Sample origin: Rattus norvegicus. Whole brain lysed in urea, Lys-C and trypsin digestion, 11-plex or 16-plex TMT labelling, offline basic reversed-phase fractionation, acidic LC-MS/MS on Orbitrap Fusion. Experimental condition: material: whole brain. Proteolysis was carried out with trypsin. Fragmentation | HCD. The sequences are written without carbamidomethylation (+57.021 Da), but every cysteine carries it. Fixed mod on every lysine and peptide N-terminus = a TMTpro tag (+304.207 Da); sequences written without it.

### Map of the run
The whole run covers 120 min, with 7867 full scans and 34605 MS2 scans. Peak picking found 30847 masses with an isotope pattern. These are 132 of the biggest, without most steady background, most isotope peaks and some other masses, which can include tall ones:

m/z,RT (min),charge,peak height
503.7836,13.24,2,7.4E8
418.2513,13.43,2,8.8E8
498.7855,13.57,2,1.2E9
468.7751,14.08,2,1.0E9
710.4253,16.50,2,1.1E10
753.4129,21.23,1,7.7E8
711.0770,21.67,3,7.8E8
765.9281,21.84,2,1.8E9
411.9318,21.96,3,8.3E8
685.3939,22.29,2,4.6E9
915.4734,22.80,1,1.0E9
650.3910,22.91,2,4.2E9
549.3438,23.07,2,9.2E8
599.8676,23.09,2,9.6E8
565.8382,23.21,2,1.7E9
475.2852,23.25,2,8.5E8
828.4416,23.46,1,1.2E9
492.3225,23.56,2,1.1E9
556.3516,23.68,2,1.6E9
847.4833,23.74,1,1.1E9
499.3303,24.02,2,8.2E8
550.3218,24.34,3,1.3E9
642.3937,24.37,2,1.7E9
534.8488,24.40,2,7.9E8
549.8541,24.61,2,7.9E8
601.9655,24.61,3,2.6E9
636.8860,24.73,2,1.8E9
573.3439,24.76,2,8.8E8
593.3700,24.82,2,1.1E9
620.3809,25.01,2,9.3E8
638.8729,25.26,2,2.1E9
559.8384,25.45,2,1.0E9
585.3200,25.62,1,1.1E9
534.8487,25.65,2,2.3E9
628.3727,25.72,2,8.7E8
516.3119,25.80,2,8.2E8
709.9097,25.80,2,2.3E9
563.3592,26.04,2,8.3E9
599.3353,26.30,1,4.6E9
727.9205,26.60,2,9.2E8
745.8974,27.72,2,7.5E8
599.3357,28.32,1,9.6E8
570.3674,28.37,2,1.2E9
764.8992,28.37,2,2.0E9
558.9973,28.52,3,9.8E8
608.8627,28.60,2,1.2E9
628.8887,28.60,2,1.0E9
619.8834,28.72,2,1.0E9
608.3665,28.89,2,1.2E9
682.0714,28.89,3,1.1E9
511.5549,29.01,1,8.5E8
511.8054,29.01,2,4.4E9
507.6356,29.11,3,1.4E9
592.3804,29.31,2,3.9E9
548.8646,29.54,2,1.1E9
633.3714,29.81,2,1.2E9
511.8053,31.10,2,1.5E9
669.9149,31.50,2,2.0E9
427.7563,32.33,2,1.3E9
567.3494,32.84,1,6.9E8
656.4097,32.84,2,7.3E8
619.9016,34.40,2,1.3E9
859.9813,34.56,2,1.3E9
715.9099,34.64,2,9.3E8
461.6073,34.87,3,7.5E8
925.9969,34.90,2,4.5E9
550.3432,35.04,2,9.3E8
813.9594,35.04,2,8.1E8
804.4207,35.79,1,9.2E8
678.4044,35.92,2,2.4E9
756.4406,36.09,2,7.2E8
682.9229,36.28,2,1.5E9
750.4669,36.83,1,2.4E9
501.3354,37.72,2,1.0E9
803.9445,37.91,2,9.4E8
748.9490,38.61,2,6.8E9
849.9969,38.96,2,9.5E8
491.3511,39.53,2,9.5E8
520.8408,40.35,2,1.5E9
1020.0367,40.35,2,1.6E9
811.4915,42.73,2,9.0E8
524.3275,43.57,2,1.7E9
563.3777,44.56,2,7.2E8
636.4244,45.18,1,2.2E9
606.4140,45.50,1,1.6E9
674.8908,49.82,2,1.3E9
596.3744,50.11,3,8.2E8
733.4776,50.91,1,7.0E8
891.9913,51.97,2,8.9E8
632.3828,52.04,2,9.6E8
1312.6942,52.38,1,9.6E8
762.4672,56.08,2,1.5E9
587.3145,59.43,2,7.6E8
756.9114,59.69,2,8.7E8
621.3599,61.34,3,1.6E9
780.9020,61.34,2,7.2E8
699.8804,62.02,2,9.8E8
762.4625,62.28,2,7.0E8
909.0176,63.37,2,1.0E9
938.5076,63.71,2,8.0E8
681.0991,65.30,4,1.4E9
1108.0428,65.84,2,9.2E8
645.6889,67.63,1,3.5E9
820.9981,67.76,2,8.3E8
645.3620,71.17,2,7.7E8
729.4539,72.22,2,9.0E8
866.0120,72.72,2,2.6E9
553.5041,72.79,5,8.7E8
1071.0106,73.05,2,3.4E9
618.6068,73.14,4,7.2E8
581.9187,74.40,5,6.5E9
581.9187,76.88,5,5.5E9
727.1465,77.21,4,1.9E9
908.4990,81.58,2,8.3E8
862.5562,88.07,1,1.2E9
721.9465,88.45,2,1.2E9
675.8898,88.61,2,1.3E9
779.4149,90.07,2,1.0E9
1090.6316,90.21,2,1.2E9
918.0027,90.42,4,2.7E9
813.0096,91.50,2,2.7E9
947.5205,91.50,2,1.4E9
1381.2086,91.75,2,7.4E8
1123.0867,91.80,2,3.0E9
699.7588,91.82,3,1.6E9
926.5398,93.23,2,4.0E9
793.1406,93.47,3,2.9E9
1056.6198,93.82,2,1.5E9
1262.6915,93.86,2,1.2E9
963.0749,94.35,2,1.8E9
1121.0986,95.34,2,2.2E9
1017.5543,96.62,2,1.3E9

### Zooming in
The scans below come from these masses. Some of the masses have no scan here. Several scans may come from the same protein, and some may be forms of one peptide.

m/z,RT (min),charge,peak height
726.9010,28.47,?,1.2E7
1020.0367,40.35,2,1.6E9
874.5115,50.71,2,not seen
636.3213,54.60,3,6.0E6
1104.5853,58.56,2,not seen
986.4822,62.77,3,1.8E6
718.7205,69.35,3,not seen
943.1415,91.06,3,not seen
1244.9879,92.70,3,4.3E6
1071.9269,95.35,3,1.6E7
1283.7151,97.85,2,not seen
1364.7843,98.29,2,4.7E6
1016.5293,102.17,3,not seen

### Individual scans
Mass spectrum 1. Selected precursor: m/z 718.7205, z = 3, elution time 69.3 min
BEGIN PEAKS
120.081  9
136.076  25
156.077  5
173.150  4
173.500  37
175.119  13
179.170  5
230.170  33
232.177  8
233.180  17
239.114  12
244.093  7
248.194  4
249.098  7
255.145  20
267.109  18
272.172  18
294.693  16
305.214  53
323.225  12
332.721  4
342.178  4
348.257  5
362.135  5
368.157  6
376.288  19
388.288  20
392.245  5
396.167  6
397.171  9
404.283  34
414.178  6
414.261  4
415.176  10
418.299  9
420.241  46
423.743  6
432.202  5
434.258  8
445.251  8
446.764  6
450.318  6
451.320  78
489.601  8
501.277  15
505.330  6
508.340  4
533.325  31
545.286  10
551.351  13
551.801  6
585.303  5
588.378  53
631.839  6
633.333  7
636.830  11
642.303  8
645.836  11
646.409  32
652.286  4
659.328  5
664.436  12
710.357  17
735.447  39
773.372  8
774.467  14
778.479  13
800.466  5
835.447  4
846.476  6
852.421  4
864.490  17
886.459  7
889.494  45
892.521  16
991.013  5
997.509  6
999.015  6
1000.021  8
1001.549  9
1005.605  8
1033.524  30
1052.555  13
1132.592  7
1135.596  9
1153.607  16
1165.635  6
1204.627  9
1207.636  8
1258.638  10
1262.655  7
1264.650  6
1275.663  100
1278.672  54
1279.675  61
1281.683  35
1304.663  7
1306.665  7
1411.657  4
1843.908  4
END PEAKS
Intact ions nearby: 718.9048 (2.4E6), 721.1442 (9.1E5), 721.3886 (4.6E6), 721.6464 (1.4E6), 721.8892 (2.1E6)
Annotated peaks:
| m/z | ion |
|---|---|
| 451.320 | y1 |
| 588.378 | y2 |
| 294.693 | y2++ |
| 735.447 | y3 |
| 864.490 | y4 |
| 1001.549 | y5 |
| 501.277 | y5++ |
| 551.801 | y6++ |
| 633.333 | y7++ |
| 420.241 | b1 |
| 533.325 | b2 |
| 646.409 | b3 |
| 774.467 | b4 |
| 889.494 | b5 |
| 1052.555 | b6 |
| 1153.607 | b7 |
| 645.836 | b8++ |
| 710.357 | b9++ |
| 852.421 | b11++ |
| 846.476 | y4-H2O |
| 423.743 | y4-H2O++ |
| 1135.596 | b7-H2O |
| 636.830 | b8-H2O++ |
| 392.245 | a1 |
| 505.330 | a2 |
| 368.157 | internal THE |
| 396.167 | internal HEF-H2O |
| 414.178 | internal HEF |
| 120.081 | imm(F) |
| 136.076 | imm(Y) |
| 305.214 | tag ion |
Putative IDs:
* DILQDYTHEFHK | 99%
Protein: Golgi SNAP receptor complex member 1 (Gosr1, Q62931)

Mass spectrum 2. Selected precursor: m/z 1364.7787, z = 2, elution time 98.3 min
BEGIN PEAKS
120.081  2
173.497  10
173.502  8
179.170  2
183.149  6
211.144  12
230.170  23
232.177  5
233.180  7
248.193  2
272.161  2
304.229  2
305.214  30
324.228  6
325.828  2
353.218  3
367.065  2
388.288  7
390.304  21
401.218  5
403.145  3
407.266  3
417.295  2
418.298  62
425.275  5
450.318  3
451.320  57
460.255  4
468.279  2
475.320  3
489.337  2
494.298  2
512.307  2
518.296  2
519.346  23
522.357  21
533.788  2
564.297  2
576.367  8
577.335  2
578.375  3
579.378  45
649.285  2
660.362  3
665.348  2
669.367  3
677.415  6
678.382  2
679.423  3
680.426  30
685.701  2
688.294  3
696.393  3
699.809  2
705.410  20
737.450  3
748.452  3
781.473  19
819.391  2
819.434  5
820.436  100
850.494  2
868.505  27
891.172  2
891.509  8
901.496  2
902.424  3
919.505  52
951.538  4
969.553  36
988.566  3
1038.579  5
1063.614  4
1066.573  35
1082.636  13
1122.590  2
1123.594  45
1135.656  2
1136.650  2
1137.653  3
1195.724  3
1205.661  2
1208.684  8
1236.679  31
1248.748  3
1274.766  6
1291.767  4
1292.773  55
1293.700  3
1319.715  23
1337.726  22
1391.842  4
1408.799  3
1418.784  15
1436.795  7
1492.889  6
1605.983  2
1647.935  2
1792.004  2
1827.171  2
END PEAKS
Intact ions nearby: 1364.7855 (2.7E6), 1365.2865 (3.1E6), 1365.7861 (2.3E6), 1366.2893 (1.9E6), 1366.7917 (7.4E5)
Annotated peaks:
| m/z | ion |
|---|---|
| 451.320 | y1 |
| 522.357 | y2 |
| 579.378 | y3 |
| 680.426 | y4 |
| 781.473 | y5 |
| 868.505 | y6 |
| 969.553 | y7 |
| 1082.636 | y8 |
| 1195.724 | y9 |
| 1292.773 | y10 |
| 1391.842 | y11 |
| 1492.889 | y12 |
| 1605.983 | y13 |
| 418.298 | b1 |
| 519.346 | b2 |
| 576.367 | b3 |
| 705.410 | b4 |
| 820.436 | b5 |
| 919.505 | b6 |
| 1066.573 | b7 |
| 1123.594 | b8 |
| 1236.679 | b9 |
| 1337.726 | b10 |
| 1436.795 | b11 |
| 850.494 | y6-H2O |
| 951.538 | y7-H2O |
| 1274.766 | y10-H2O |
| 901.496 | b6-H2O |
| 1319.715 | b10-H2O |
| 1418.784 | b11-H2O |
| 390.304 | a1 |
| 677.415 | a4 |
| 891.509 | a6 |
| 1038.579 | a7 |
| 1208.684 | a9 |
| 1408.799 | a11 |
| 183.149 | internal PL-CO |
| 211.144 | internal PL |
| 272.161 | internal GIT |
| 324.228 | internal PLI |
| 403.145 | internal TGED |
| 425.275 | internal PLIT |
| 512.307 | internal PLITS |
| 120.081 | imm(F) |
| 305.214 | tag ion |
Putative IDs:
* LTGEDVFGITVPLITSTTGAK | 99%
Protein: Tyrosine--tRNA ligase, mitochondrial (Yars2, Q5I0L3)

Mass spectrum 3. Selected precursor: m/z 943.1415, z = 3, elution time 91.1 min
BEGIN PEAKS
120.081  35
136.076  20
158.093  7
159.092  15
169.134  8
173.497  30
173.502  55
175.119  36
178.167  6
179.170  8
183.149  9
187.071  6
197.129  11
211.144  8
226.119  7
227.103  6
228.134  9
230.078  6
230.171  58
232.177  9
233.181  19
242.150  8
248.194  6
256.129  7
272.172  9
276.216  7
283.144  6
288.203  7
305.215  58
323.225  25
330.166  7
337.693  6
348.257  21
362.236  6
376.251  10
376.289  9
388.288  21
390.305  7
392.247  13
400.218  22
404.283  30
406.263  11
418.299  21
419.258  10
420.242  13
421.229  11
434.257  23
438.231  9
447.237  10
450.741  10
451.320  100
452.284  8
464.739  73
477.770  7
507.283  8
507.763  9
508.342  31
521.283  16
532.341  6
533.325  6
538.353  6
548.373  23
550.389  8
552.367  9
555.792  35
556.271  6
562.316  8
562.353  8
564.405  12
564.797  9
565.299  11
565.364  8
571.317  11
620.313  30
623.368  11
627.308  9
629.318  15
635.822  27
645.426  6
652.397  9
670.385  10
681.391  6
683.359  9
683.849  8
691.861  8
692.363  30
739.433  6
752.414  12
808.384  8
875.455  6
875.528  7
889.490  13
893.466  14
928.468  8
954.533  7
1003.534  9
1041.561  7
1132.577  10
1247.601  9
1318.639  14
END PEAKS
Annotated peaks:
| m/z | ion |
|---|---|
| 175.119 | y1 |
| 288.203 | y2 |
| 889.490 | y8 |
| 1003.534 | y9 |
| 1132.577 | y10 |
| 1247.601 | y11 |
| 1318.639 | y12 |
| 404.283 | b1 |
| 893.466 | b7 |
| 158.093 | y1-NH3 |
| 875.455 | b7-H2O |
| 376.289 | a1 |
| 120.081 | imm(F) |
| 305.215 | tag ion |
Putative IDs:
* VSNSGGSMSVSLVADENPFAQSALR | 90%
Protein: Gelsolin (Gsn, Q68FP1)

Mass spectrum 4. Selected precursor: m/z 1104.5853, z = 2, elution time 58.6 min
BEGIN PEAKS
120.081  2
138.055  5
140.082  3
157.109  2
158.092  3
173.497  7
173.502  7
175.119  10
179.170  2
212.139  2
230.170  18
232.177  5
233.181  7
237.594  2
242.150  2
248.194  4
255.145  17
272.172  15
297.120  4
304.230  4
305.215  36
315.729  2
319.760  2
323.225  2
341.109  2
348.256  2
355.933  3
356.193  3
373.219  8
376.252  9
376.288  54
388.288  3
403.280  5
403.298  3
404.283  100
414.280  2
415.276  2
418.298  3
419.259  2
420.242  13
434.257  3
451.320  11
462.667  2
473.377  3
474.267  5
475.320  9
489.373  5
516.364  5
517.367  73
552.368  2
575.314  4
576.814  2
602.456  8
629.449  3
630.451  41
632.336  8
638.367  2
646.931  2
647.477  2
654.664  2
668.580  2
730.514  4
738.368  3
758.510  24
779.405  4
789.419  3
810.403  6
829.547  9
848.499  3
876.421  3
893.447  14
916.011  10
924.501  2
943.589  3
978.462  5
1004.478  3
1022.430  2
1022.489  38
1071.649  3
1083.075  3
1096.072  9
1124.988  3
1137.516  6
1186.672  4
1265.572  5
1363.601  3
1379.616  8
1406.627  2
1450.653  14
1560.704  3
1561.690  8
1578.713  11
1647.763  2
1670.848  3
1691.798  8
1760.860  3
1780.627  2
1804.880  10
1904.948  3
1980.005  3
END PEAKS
Annotated peaks:
| m/z | ion |
|---|---|
| 175.119 | y1 |
| 272.172 | y2 |
| 373.219 | y3 |
| 474.267 | y4 |
| 575.314 | y5 |
| 632.336 | y6 |
| 779.405 | y7 |
| 893.447 | y8 |
| 1022.489 | y9 |
| 1137.516 | y10 |
| 1265.572 | y11 |
| 1379.616 | y12 |
| 1450.653 | y13 |
| 1578.713 | y14 |
| 1691.798 | y15 |
| 1804.880 | y16 |
| 404.283 | b1 |
| 517.367 | b2 |
| 630.451 | b3 |
| 758.510 | b4 |
| 829.547 | b5 |
| 943.589 | b6 |
| 1071.649 | b7 |
| 1186.672 | b8 |
| 157.109 | y1-H2O |
| 158.092 | y1-NH3 |
| 255.145 | y2-NH3 |
| 356.193 | y3-NH3 |
| 876.421 | y8-NH3 |
| 1004.478 | y9-H2O |
| 1560.704 | y14-H2O |
| 1561.690 | y14-NH3 |
| 376.288 | a1 |
| 489.373 | a2 |
| 602.456 | a3 |
| 730.514 | a4 |
| 1096.072 | parent-NH3++ |
| 242.150 | internal IQ |
| 120.081 | imm(F) |
| 305.215 | tag ion |
Putative IDs:
* VLIQANQDENFGTTTPR | 99%
Protein: Nuclear pore complex protein Nup107 (Nup107, P52590)

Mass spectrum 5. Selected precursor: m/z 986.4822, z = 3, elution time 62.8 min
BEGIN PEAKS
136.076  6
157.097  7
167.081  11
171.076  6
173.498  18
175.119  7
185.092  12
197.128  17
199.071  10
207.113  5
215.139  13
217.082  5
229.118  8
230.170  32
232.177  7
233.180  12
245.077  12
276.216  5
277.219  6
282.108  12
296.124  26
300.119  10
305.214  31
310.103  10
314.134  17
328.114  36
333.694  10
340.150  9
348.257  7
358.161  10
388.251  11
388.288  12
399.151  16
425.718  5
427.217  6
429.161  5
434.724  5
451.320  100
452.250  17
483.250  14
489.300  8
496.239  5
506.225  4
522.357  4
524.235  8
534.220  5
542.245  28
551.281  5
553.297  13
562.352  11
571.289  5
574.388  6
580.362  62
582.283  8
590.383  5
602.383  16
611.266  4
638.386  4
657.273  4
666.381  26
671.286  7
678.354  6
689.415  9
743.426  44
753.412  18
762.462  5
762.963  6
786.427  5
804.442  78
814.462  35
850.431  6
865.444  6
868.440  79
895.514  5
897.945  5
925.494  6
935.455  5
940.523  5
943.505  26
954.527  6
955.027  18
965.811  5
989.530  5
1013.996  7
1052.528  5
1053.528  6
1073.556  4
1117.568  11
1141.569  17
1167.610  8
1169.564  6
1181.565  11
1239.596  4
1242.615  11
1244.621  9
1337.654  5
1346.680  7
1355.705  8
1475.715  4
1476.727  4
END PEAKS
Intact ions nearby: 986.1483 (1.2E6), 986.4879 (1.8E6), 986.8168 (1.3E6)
Annotated peaks:
| m/z | ion |
|---|---|
| 451.320 | y1 |
| 580.362 | y2 |
| 743.426 | y3 |
| 814.462 | y4 |
| 943.505 | y5 |
| 452.250 | b1 |
| 553.297 | b2 |
| 666.381 | b3 |
| 753.412 | b4 |
| 868.440 | b5 |
| 1052.528 | b7 |
| 1181.565 | b8 |
| 562.352 | y2-H2O |
| 925.494 | y5-H2O |
| 1141.569 | y7-H2O |
| 571.289 | y7-H2O++ |
| 1242.615 | y8-CH4SO |
| 1355.705 | y9-CH4SO |
| 489.300 | b2-CH4SO |
| 602.383 | b3-CH4SO |
| 689.415 | b4-CH4SO |
| 804.442 | b5-CH4SO |
| 850.431 | b5-H2O |
| 1117.568 | b8-CH4SO |
| 638.386 | a3 |
| 282.108 | internal SDP-H2O |
| 296.124 | internal PSE-H2O |
| 300.119 | internal SDP |
| 314.134 | internal PSE |
| 340.150 | internal ELD-H2O |
| 358.161 | internal ELD |
| 427.217 | internal PSEL |
| 429.161 | internal DPSE |
| 542.245 | internal PSELD |
| 671.286 | internal PSELDE |
| 136.076 | imm(Y) |
| 305.214 | tag ion |
| 1053.528 | b7 isotope |
Putative IDs:
* M[Oxidation]TLSDPSELDELM[Oxidation]SEEAYEK | 90%
Protein: Glycine cleavage system H protein, mitochondrial (Gcsh, Q5I0P2)

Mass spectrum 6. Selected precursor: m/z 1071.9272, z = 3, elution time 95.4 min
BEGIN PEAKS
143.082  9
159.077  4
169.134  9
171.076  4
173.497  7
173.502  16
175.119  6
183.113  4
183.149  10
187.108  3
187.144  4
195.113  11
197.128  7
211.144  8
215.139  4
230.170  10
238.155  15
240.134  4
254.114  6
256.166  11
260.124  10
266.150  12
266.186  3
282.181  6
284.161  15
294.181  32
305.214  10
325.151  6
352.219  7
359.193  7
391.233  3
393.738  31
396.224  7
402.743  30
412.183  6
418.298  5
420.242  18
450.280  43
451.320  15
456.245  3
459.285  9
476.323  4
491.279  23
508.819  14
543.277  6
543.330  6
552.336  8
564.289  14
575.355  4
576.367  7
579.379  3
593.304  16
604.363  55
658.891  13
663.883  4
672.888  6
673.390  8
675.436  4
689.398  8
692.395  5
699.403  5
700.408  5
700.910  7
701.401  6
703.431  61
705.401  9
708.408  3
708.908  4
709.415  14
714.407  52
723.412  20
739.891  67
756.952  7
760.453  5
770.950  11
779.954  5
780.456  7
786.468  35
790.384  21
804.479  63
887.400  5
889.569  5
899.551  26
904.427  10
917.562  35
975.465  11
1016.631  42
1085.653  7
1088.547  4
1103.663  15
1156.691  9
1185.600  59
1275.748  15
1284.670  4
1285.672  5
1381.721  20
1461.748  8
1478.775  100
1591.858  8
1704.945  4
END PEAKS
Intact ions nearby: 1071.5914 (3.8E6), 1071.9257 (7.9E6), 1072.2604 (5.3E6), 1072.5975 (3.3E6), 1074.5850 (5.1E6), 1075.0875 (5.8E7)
Annotated peaks:
| m/z | ion |
|---|---|
| 175.119 | y1 |
| 564.289 | y4 |
| 790.384 | y6 |
| 904.427 | y7 |
| 975.465 | y8 |
| 1088.547 | y9 |
| 1185.600 | y10 |
| 593.304 | y10++ |
| 1284.670 | y11 |
| 1381.721 | y12 |
| 1478.775 | y13 |
| 739.891 | y13++ |
| 1591.858 | y14 |
| 1704.945 | y15 |
| 420.242 | b1 |
| 491.279 | b2 |
| 604.363 | b3 |
| 703.431 | b4 |
| 804.479 | b5 |
| 917.562 | b6 |
| 1016.631 | b7 |
| 1103.663 | b8 |
| 887.400 | y7-NH3 |
| 1461.748 | y13-NH3 |
| 786.468 | b5-H2O |
| 899.551 | b6-H2O |
| 1085.653 | b8-H2O |
| 1156.691 | b9-H2O |
| 576.367 | a3 |
| 675.436 | a4 |
| 889.569 | a6 |
| 159.077 | internal SA |
| 169.134 | internal PV-CO |
| 183.149 | internal IP-CO |
| 187.108 | internal VS |
| 187.144 | internal TI-CO |
| 195.113 | internal PP |
| 197.128 | internal PV |
| 211.144 | internal IP |
| 215.139 | internal TI |
| 282.181 | internal PLA |
| 294.181 | internal PPV |
| 391.233 | internal PPVP |
| 396.224 | internal PLAN |
| 412.183 | internal ANPE |
| 575.355 | internal PPVPLA |
| 305.214 | tag ion |
| 1285.672 | y11 isotope |
Putative IDs:
* DAIVTIVSAM[Oxidation]STIIPPVPLANPENQFR | 90%
Protein: Guanine nucleotide-binding protein G(olf) subunit alpha (Gnal, P38406)

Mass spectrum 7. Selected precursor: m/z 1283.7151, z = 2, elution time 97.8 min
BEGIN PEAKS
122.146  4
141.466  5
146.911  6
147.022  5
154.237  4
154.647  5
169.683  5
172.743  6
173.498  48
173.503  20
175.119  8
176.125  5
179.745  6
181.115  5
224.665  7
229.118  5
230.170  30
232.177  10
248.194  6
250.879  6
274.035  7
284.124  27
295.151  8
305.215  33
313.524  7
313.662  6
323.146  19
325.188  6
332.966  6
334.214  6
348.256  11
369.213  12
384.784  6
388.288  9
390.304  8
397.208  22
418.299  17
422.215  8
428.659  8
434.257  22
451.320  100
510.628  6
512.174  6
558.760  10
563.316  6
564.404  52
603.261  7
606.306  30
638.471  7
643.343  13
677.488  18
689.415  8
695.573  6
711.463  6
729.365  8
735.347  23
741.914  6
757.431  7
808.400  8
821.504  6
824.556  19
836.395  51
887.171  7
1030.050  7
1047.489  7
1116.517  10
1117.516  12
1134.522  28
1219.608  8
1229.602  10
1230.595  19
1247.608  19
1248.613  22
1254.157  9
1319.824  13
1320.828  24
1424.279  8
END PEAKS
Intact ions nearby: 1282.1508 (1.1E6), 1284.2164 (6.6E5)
Annotated peaks:
| m/z | ion |
|---|---|
| 451.320 | y1 |
| 564.404 | y2 |
| 677.488 | y3 |
| 824.556 | y4 |
| 1319.824 | y9 |
| 434.257 | b1 |
| 606.306 | b3 |
| 735.347 | b4 |
| 836.395 | b5 |
| 1047.489 | b7 |
| 1134.522 | b8 |
| 1247.608 | b9 |
| 1116.517 | b8-H2O |
| 1229.602 | b9-H2O |
| 808.400 | a5 |
| 1219.608 | a9 |
| 229.118 | internal DI |
| 284.124 | internal PAD |
| 369.213 | internal SIPA |
| 397.208 | internal IPAD |
| 643.343 | internal PADIVF |
| 305.215 | tag ion |
| 1117.516 | b8-H2O isotope |
| 1248.613 | b9 isotope |
Putative IDs:
* EGDETPNSIPADIVFIIK | 99%
Protein: DnaJ (Hsp40) homolog, subfamily B, member 4 (Dnajb4, A0A9K3Y755)

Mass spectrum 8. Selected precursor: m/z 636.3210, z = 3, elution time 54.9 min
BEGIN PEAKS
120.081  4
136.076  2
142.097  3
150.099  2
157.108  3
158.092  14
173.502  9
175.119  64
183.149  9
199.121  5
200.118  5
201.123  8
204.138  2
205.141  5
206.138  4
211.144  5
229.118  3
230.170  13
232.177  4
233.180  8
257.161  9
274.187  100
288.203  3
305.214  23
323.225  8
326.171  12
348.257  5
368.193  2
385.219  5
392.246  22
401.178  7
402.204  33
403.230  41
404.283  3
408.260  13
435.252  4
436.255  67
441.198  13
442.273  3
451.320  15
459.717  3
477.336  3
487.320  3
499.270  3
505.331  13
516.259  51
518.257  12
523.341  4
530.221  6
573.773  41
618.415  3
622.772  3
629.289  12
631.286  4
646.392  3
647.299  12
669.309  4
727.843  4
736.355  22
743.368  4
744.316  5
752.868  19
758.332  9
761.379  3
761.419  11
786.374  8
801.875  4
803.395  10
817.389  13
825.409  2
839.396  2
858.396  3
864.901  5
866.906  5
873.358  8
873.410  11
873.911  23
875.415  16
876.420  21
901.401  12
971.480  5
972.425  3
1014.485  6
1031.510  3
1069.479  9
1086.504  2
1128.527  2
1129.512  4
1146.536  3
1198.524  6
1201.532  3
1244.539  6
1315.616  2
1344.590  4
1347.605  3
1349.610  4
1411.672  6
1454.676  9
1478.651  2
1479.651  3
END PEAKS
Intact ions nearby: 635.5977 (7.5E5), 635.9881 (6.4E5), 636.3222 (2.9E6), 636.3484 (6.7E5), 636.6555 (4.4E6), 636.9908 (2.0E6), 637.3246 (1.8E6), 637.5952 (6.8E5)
Annotated peaks:
| m/z | ion |
|---|---|
| 175.119 | y1 |
| 274.187 | y2 |
| 403.230 | y3 |
| 518.257 | y4 |
| 647.299 | y5 |
| 803.395 | y6 |
| 402.204 | y6++ |
| 459.717 | y7++ |
| 1031.510 | y8 |
| 516.259 | y8++ |
| 1146.536 | y9 |
| 573.773 | y9++ |
| 631.286 | y10++ |
| 736.355 | y12++ |
| 436.255 | b1 |
| 646.392 | b3 |
| 761.419 | b4 |
| 752.868 | b10++ |
| 817.389 | b11++ |
| 157.108 | y1-H2O |
| 158.092 | y1-NH3 |
| 257.161 | y2-NH3 |
| 385.219 | y3-H2O |
| 629.289 | y5-H2O |
| 786.374 | y6-NH3 |
| 901.401 | y7-NH3 |
| 1014.485 | y8-NH3 |
| 1128.527 | y9-H2O |
| 1129.512 | y9-NH3 |
| 1244.539 | y10-NH3 |
| 622.772 | y10-NH3++ |
| 1454.676 | y12-NH3 |
| 727.843 | y12-NH3++ |
| 408.260 | a1 |
| 183.149 | internal PL-CO |
| 201.123 | internal LD-CO |
| 211.144 | internal PL |
| 229.118 | internal LD |
| 326.171 | internal PLD |
| 401.178 | internal DRE |
| 441.198 | internal PLDD |
| 530.221 | internal REDE |
| 669.309 | internal PLDDLD |
| 305.214 | tag ion |
Putative IDs:
* MPLDDLDREDEVR | 99%
Protein: Nuclear pore complex protein Nup107 (Nup107, P52590)

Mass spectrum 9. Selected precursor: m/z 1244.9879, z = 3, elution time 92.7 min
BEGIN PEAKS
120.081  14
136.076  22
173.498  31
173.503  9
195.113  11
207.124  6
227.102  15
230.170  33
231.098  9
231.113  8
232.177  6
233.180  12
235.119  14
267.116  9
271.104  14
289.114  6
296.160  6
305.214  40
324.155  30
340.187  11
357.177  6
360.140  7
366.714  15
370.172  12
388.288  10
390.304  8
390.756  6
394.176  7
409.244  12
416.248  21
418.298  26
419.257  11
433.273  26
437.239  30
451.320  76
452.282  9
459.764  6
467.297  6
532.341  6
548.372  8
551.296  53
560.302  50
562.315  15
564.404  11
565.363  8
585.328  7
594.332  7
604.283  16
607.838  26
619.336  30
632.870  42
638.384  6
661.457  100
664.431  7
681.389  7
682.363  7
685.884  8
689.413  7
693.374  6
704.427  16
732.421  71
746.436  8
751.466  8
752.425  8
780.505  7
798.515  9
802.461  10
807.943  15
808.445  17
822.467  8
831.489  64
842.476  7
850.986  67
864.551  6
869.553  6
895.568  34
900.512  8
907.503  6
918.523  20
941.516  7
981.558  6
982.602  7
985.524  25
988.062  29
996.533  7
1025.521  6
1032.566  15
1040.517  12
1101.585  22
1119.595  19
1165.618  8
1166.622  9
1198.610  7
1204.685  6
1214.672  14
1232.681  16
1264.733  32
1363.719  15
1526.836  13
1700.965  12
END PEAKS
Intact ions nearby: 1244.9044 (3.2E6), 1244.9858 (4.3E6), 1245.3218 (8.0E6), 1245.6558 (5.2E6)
Annotated peaks:
| m/z | ion |
|---|---|
| 451.320 | y1 |
| 564.404 | y2 |
| 661.457 | y3 |
| 798.515 | y4 |
| 895.568 | y5 |
| 982.602 | y6 |
| 1264.733 | y9 |
| 632.870 | y9++ |
| 689.413 | y10++ |
| 802.461 | y12++ |
| 1700.965 | y13 |
| 850.986 | y13++ |
| 433.273 | b1 |
| 562.315 | b2 |
| 619.336 | b3 |
| 732.421 | b4 |
| 831.489 | b5 |
| 918.523 | b6 |
| 1032.566 | b7 |
| 1119.595 | b8 |
| 1232.681 | b9 |
| 1363.719 | b10 |
| 780.505 | y4-H2O |
| 842.476 | y13-NH3++ |
| 900.512 | b6-H2O |
| 1101.585 | b8-H2O |
| 1214.672 | b9-H2O |
| 704.427 | a4 |
| 1204.685 | a9 |
| 195.113 | internal PP |
| 207.124 | internal PH-CO |
| 227.102 | internal EP |
| 231.098 | internal TE |
| 235.119 | internal PH |
| 271.104 | internal SNS-H2O |
| 289.114 | internal SNS |
| 324.155 | internal EPP |
| 340.187 | internal PEL |
| 360.140 | internal TEE |
| 370.172 | internal PANS |
| 437.239 | internal PPEL |
| 604.283 | internal PANSPH |
| 120.081 | imm(F) |
| 136.076 | imm(Y) |
| 305.214 | tag ion |
Putative IDs:
* QEGIVSNSIMYFTEEPPELPANSPHPLK | 99%
Protein: H(+)/Cl(-) exchange transporter 4 (Clcn4, P51794)

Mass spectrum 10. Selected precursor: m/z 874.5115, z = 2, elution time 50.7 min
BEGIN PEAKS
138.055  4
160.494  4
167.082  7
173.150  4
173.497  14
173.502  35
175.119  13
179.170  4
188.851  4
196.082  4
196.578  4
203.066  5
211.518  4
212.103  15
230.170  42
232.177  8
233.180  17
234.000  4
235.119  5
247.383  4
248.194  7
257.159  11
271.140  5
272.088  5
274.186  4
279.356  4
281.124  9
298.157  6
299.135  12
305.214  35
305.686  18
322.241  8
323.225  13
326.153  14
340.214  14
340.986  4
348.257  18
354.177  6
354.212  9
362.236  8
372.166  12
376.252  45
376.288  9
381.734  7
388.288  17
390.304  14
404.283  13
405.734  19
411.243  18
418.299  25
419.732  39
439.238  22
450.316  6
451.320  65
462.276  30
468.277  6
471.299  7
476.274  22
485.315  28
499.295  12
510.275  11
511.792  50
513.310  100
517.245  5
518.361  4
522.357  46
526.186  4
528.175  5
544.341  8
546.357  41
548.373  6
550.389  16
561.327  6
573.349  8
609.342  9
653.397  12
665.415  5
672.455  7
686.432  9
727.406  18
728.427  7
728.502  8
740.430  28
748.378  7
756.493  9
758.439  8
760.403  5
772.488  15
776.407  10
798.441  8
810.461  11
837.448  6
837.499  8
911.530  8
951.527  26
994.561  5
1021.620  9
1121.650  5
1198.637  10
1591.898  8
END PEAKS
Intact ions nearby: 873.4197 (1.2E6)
Annotated peaks:
| m/z | ion |
|---|---|
| 451.320 | y1 |
| 550.389 | y2 |
| 665.415 | y3 |
| 837.499 | y5 |
| 1021.620 | y7 |
| 362.236 | b1 |
| 499.295 | b2 |
| 727.406 | b4 |
| 798.441 | b5 |
| 911.530 | b6 |
| 1198.637 | b9 |
| 994.561 | b7-H2O |
| 471.299 | a2 |
| 305.214 | tag ion |
Putative IDs:
* GHLDALTADVK | 90%
Protein: Nuclear pore complex protein Nup107 (Nup107, P52590)
Probable second peptide in the scan: AHPPMIAVGSDDSSPNSMAK [z=3] - b2 513.310, y2 522.357, y3 653.397, y4 740.430, y6 951.527, b8 1121.650

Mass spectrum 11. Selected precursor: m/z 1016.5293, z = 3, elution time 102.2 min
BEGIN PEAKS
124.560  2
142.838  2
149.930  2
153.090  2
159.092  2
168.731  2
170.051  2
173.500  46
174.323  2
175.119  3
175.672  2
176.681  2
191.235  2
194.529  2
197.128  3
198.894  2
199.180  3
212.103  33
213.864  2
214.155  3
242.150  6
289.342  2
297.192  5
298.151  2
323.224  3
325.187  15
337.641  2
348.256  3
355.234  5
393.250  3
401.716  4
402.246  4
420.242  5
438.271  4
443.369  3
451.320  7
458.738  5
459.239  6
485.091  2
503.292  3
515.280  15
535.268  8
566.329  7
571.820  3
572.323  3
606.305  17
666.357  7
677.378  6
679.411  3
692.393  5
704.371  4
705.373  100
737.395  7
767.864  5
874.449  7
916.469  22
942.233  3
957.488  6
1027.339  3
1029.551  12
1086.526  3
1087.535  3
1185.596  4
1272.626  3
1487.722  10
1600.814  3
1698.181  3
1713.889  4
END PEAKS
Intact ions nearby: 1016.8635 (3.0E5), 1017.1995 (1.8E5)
Annotated peaks:
| m/z | ion |
|---|---|
| 175.119 | y1 |
| 402.246 | y3 |
| 503.292 | y4 |
| 666.357 | y5 |
| 737.395 | y6 |
| 874.449 | y7 |
| 420.242 | b1 |
| 535.268 | b2 |
| 606.305 | b3 |
| 705.373 | b4 |
| 916.469 | b6 |
| 1029.551 | b7 |
| 957.488 | y8-CH4SO |
| 1086.526 | y9-CH4SO |
| 1185.596 | y10-CH4SO |
| 1272.626 | y11-CH4SO |
| 1487.722 | y13-CH4SO |
| 1600.814 | y14-CH4SO |
| 1713.889 | y15-CH4SO |
| 677.378 | a4 |
| 197.128 | internal VP |
| 212.103 | internal PN |
| 214.155 | internal IQ-CO |
| 242.150 | internal IQ |
| 325.187 | internal PNL |
| 355.234 | internal LIQ |
| 438.271 | internal PNLI |
| 566.329 | internal PNLIQ |
| 679.411 | internal PNLIQL |
| 1087.535 | y9-CH4SO isotope |
Putative IDs:
* DDAVPNLIQLITNSVEM[Oxidation]HAYTVQR | 99%
Protein: AP-1 complex subunit gamma (Ap1g1, A0A8I5Y697)

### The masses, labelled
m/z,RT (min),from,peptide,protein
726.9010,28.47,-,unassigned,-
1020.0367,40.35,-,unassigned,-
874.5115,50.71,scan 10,GHLDALTADVK,Nup107
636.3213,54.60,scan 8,MPLDDLDREDEVR,Nup107
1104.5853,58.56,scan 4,VLIQANQDENFGTTTPR,Nup107
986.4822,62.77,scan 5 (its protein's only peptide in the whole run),M[Oxidation]TLSDPSELDELM[Oxidation]SEEAYEK,Gcsh (rests on one peptide)
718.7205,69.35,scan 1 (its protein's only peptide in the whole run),DILQDYTHEFHK,Gosr1 (rests on one peptide)
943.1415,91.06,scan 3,VSNSGGSMSVSLVADENPFAQSALR,Gsn
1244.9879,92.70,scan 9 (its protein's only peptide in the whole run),QEGIVSNSIMYFTEEPPELPANSPHPLK,Clcn4 (rests on one peptide)
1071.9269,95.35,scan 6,DAIVTIVSAM[Oxidation]STIIPPVPLANPENQFR,Gnal
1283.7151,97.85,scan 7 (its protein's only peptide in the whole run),EGDETPNSIPADIVFIIK,Dnajb4 (rests on one peptide)
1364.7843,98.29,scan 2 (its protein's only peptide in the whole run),LTGEDVFGITVPLITSTTGAK,Yars2 (rests on one peptide)
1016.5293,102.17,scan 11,DDAVPNLIQLITNSVEM[Oxidation]HAYTVQR,Ap1g1

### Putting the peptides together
- Scans 4, 8 and 10: 3 peptides of Nuclear pore complex protein Nup107 (Nup107, P52590). These scans cover residues 32-48, 334-346 and 805-815 of its 926 residues.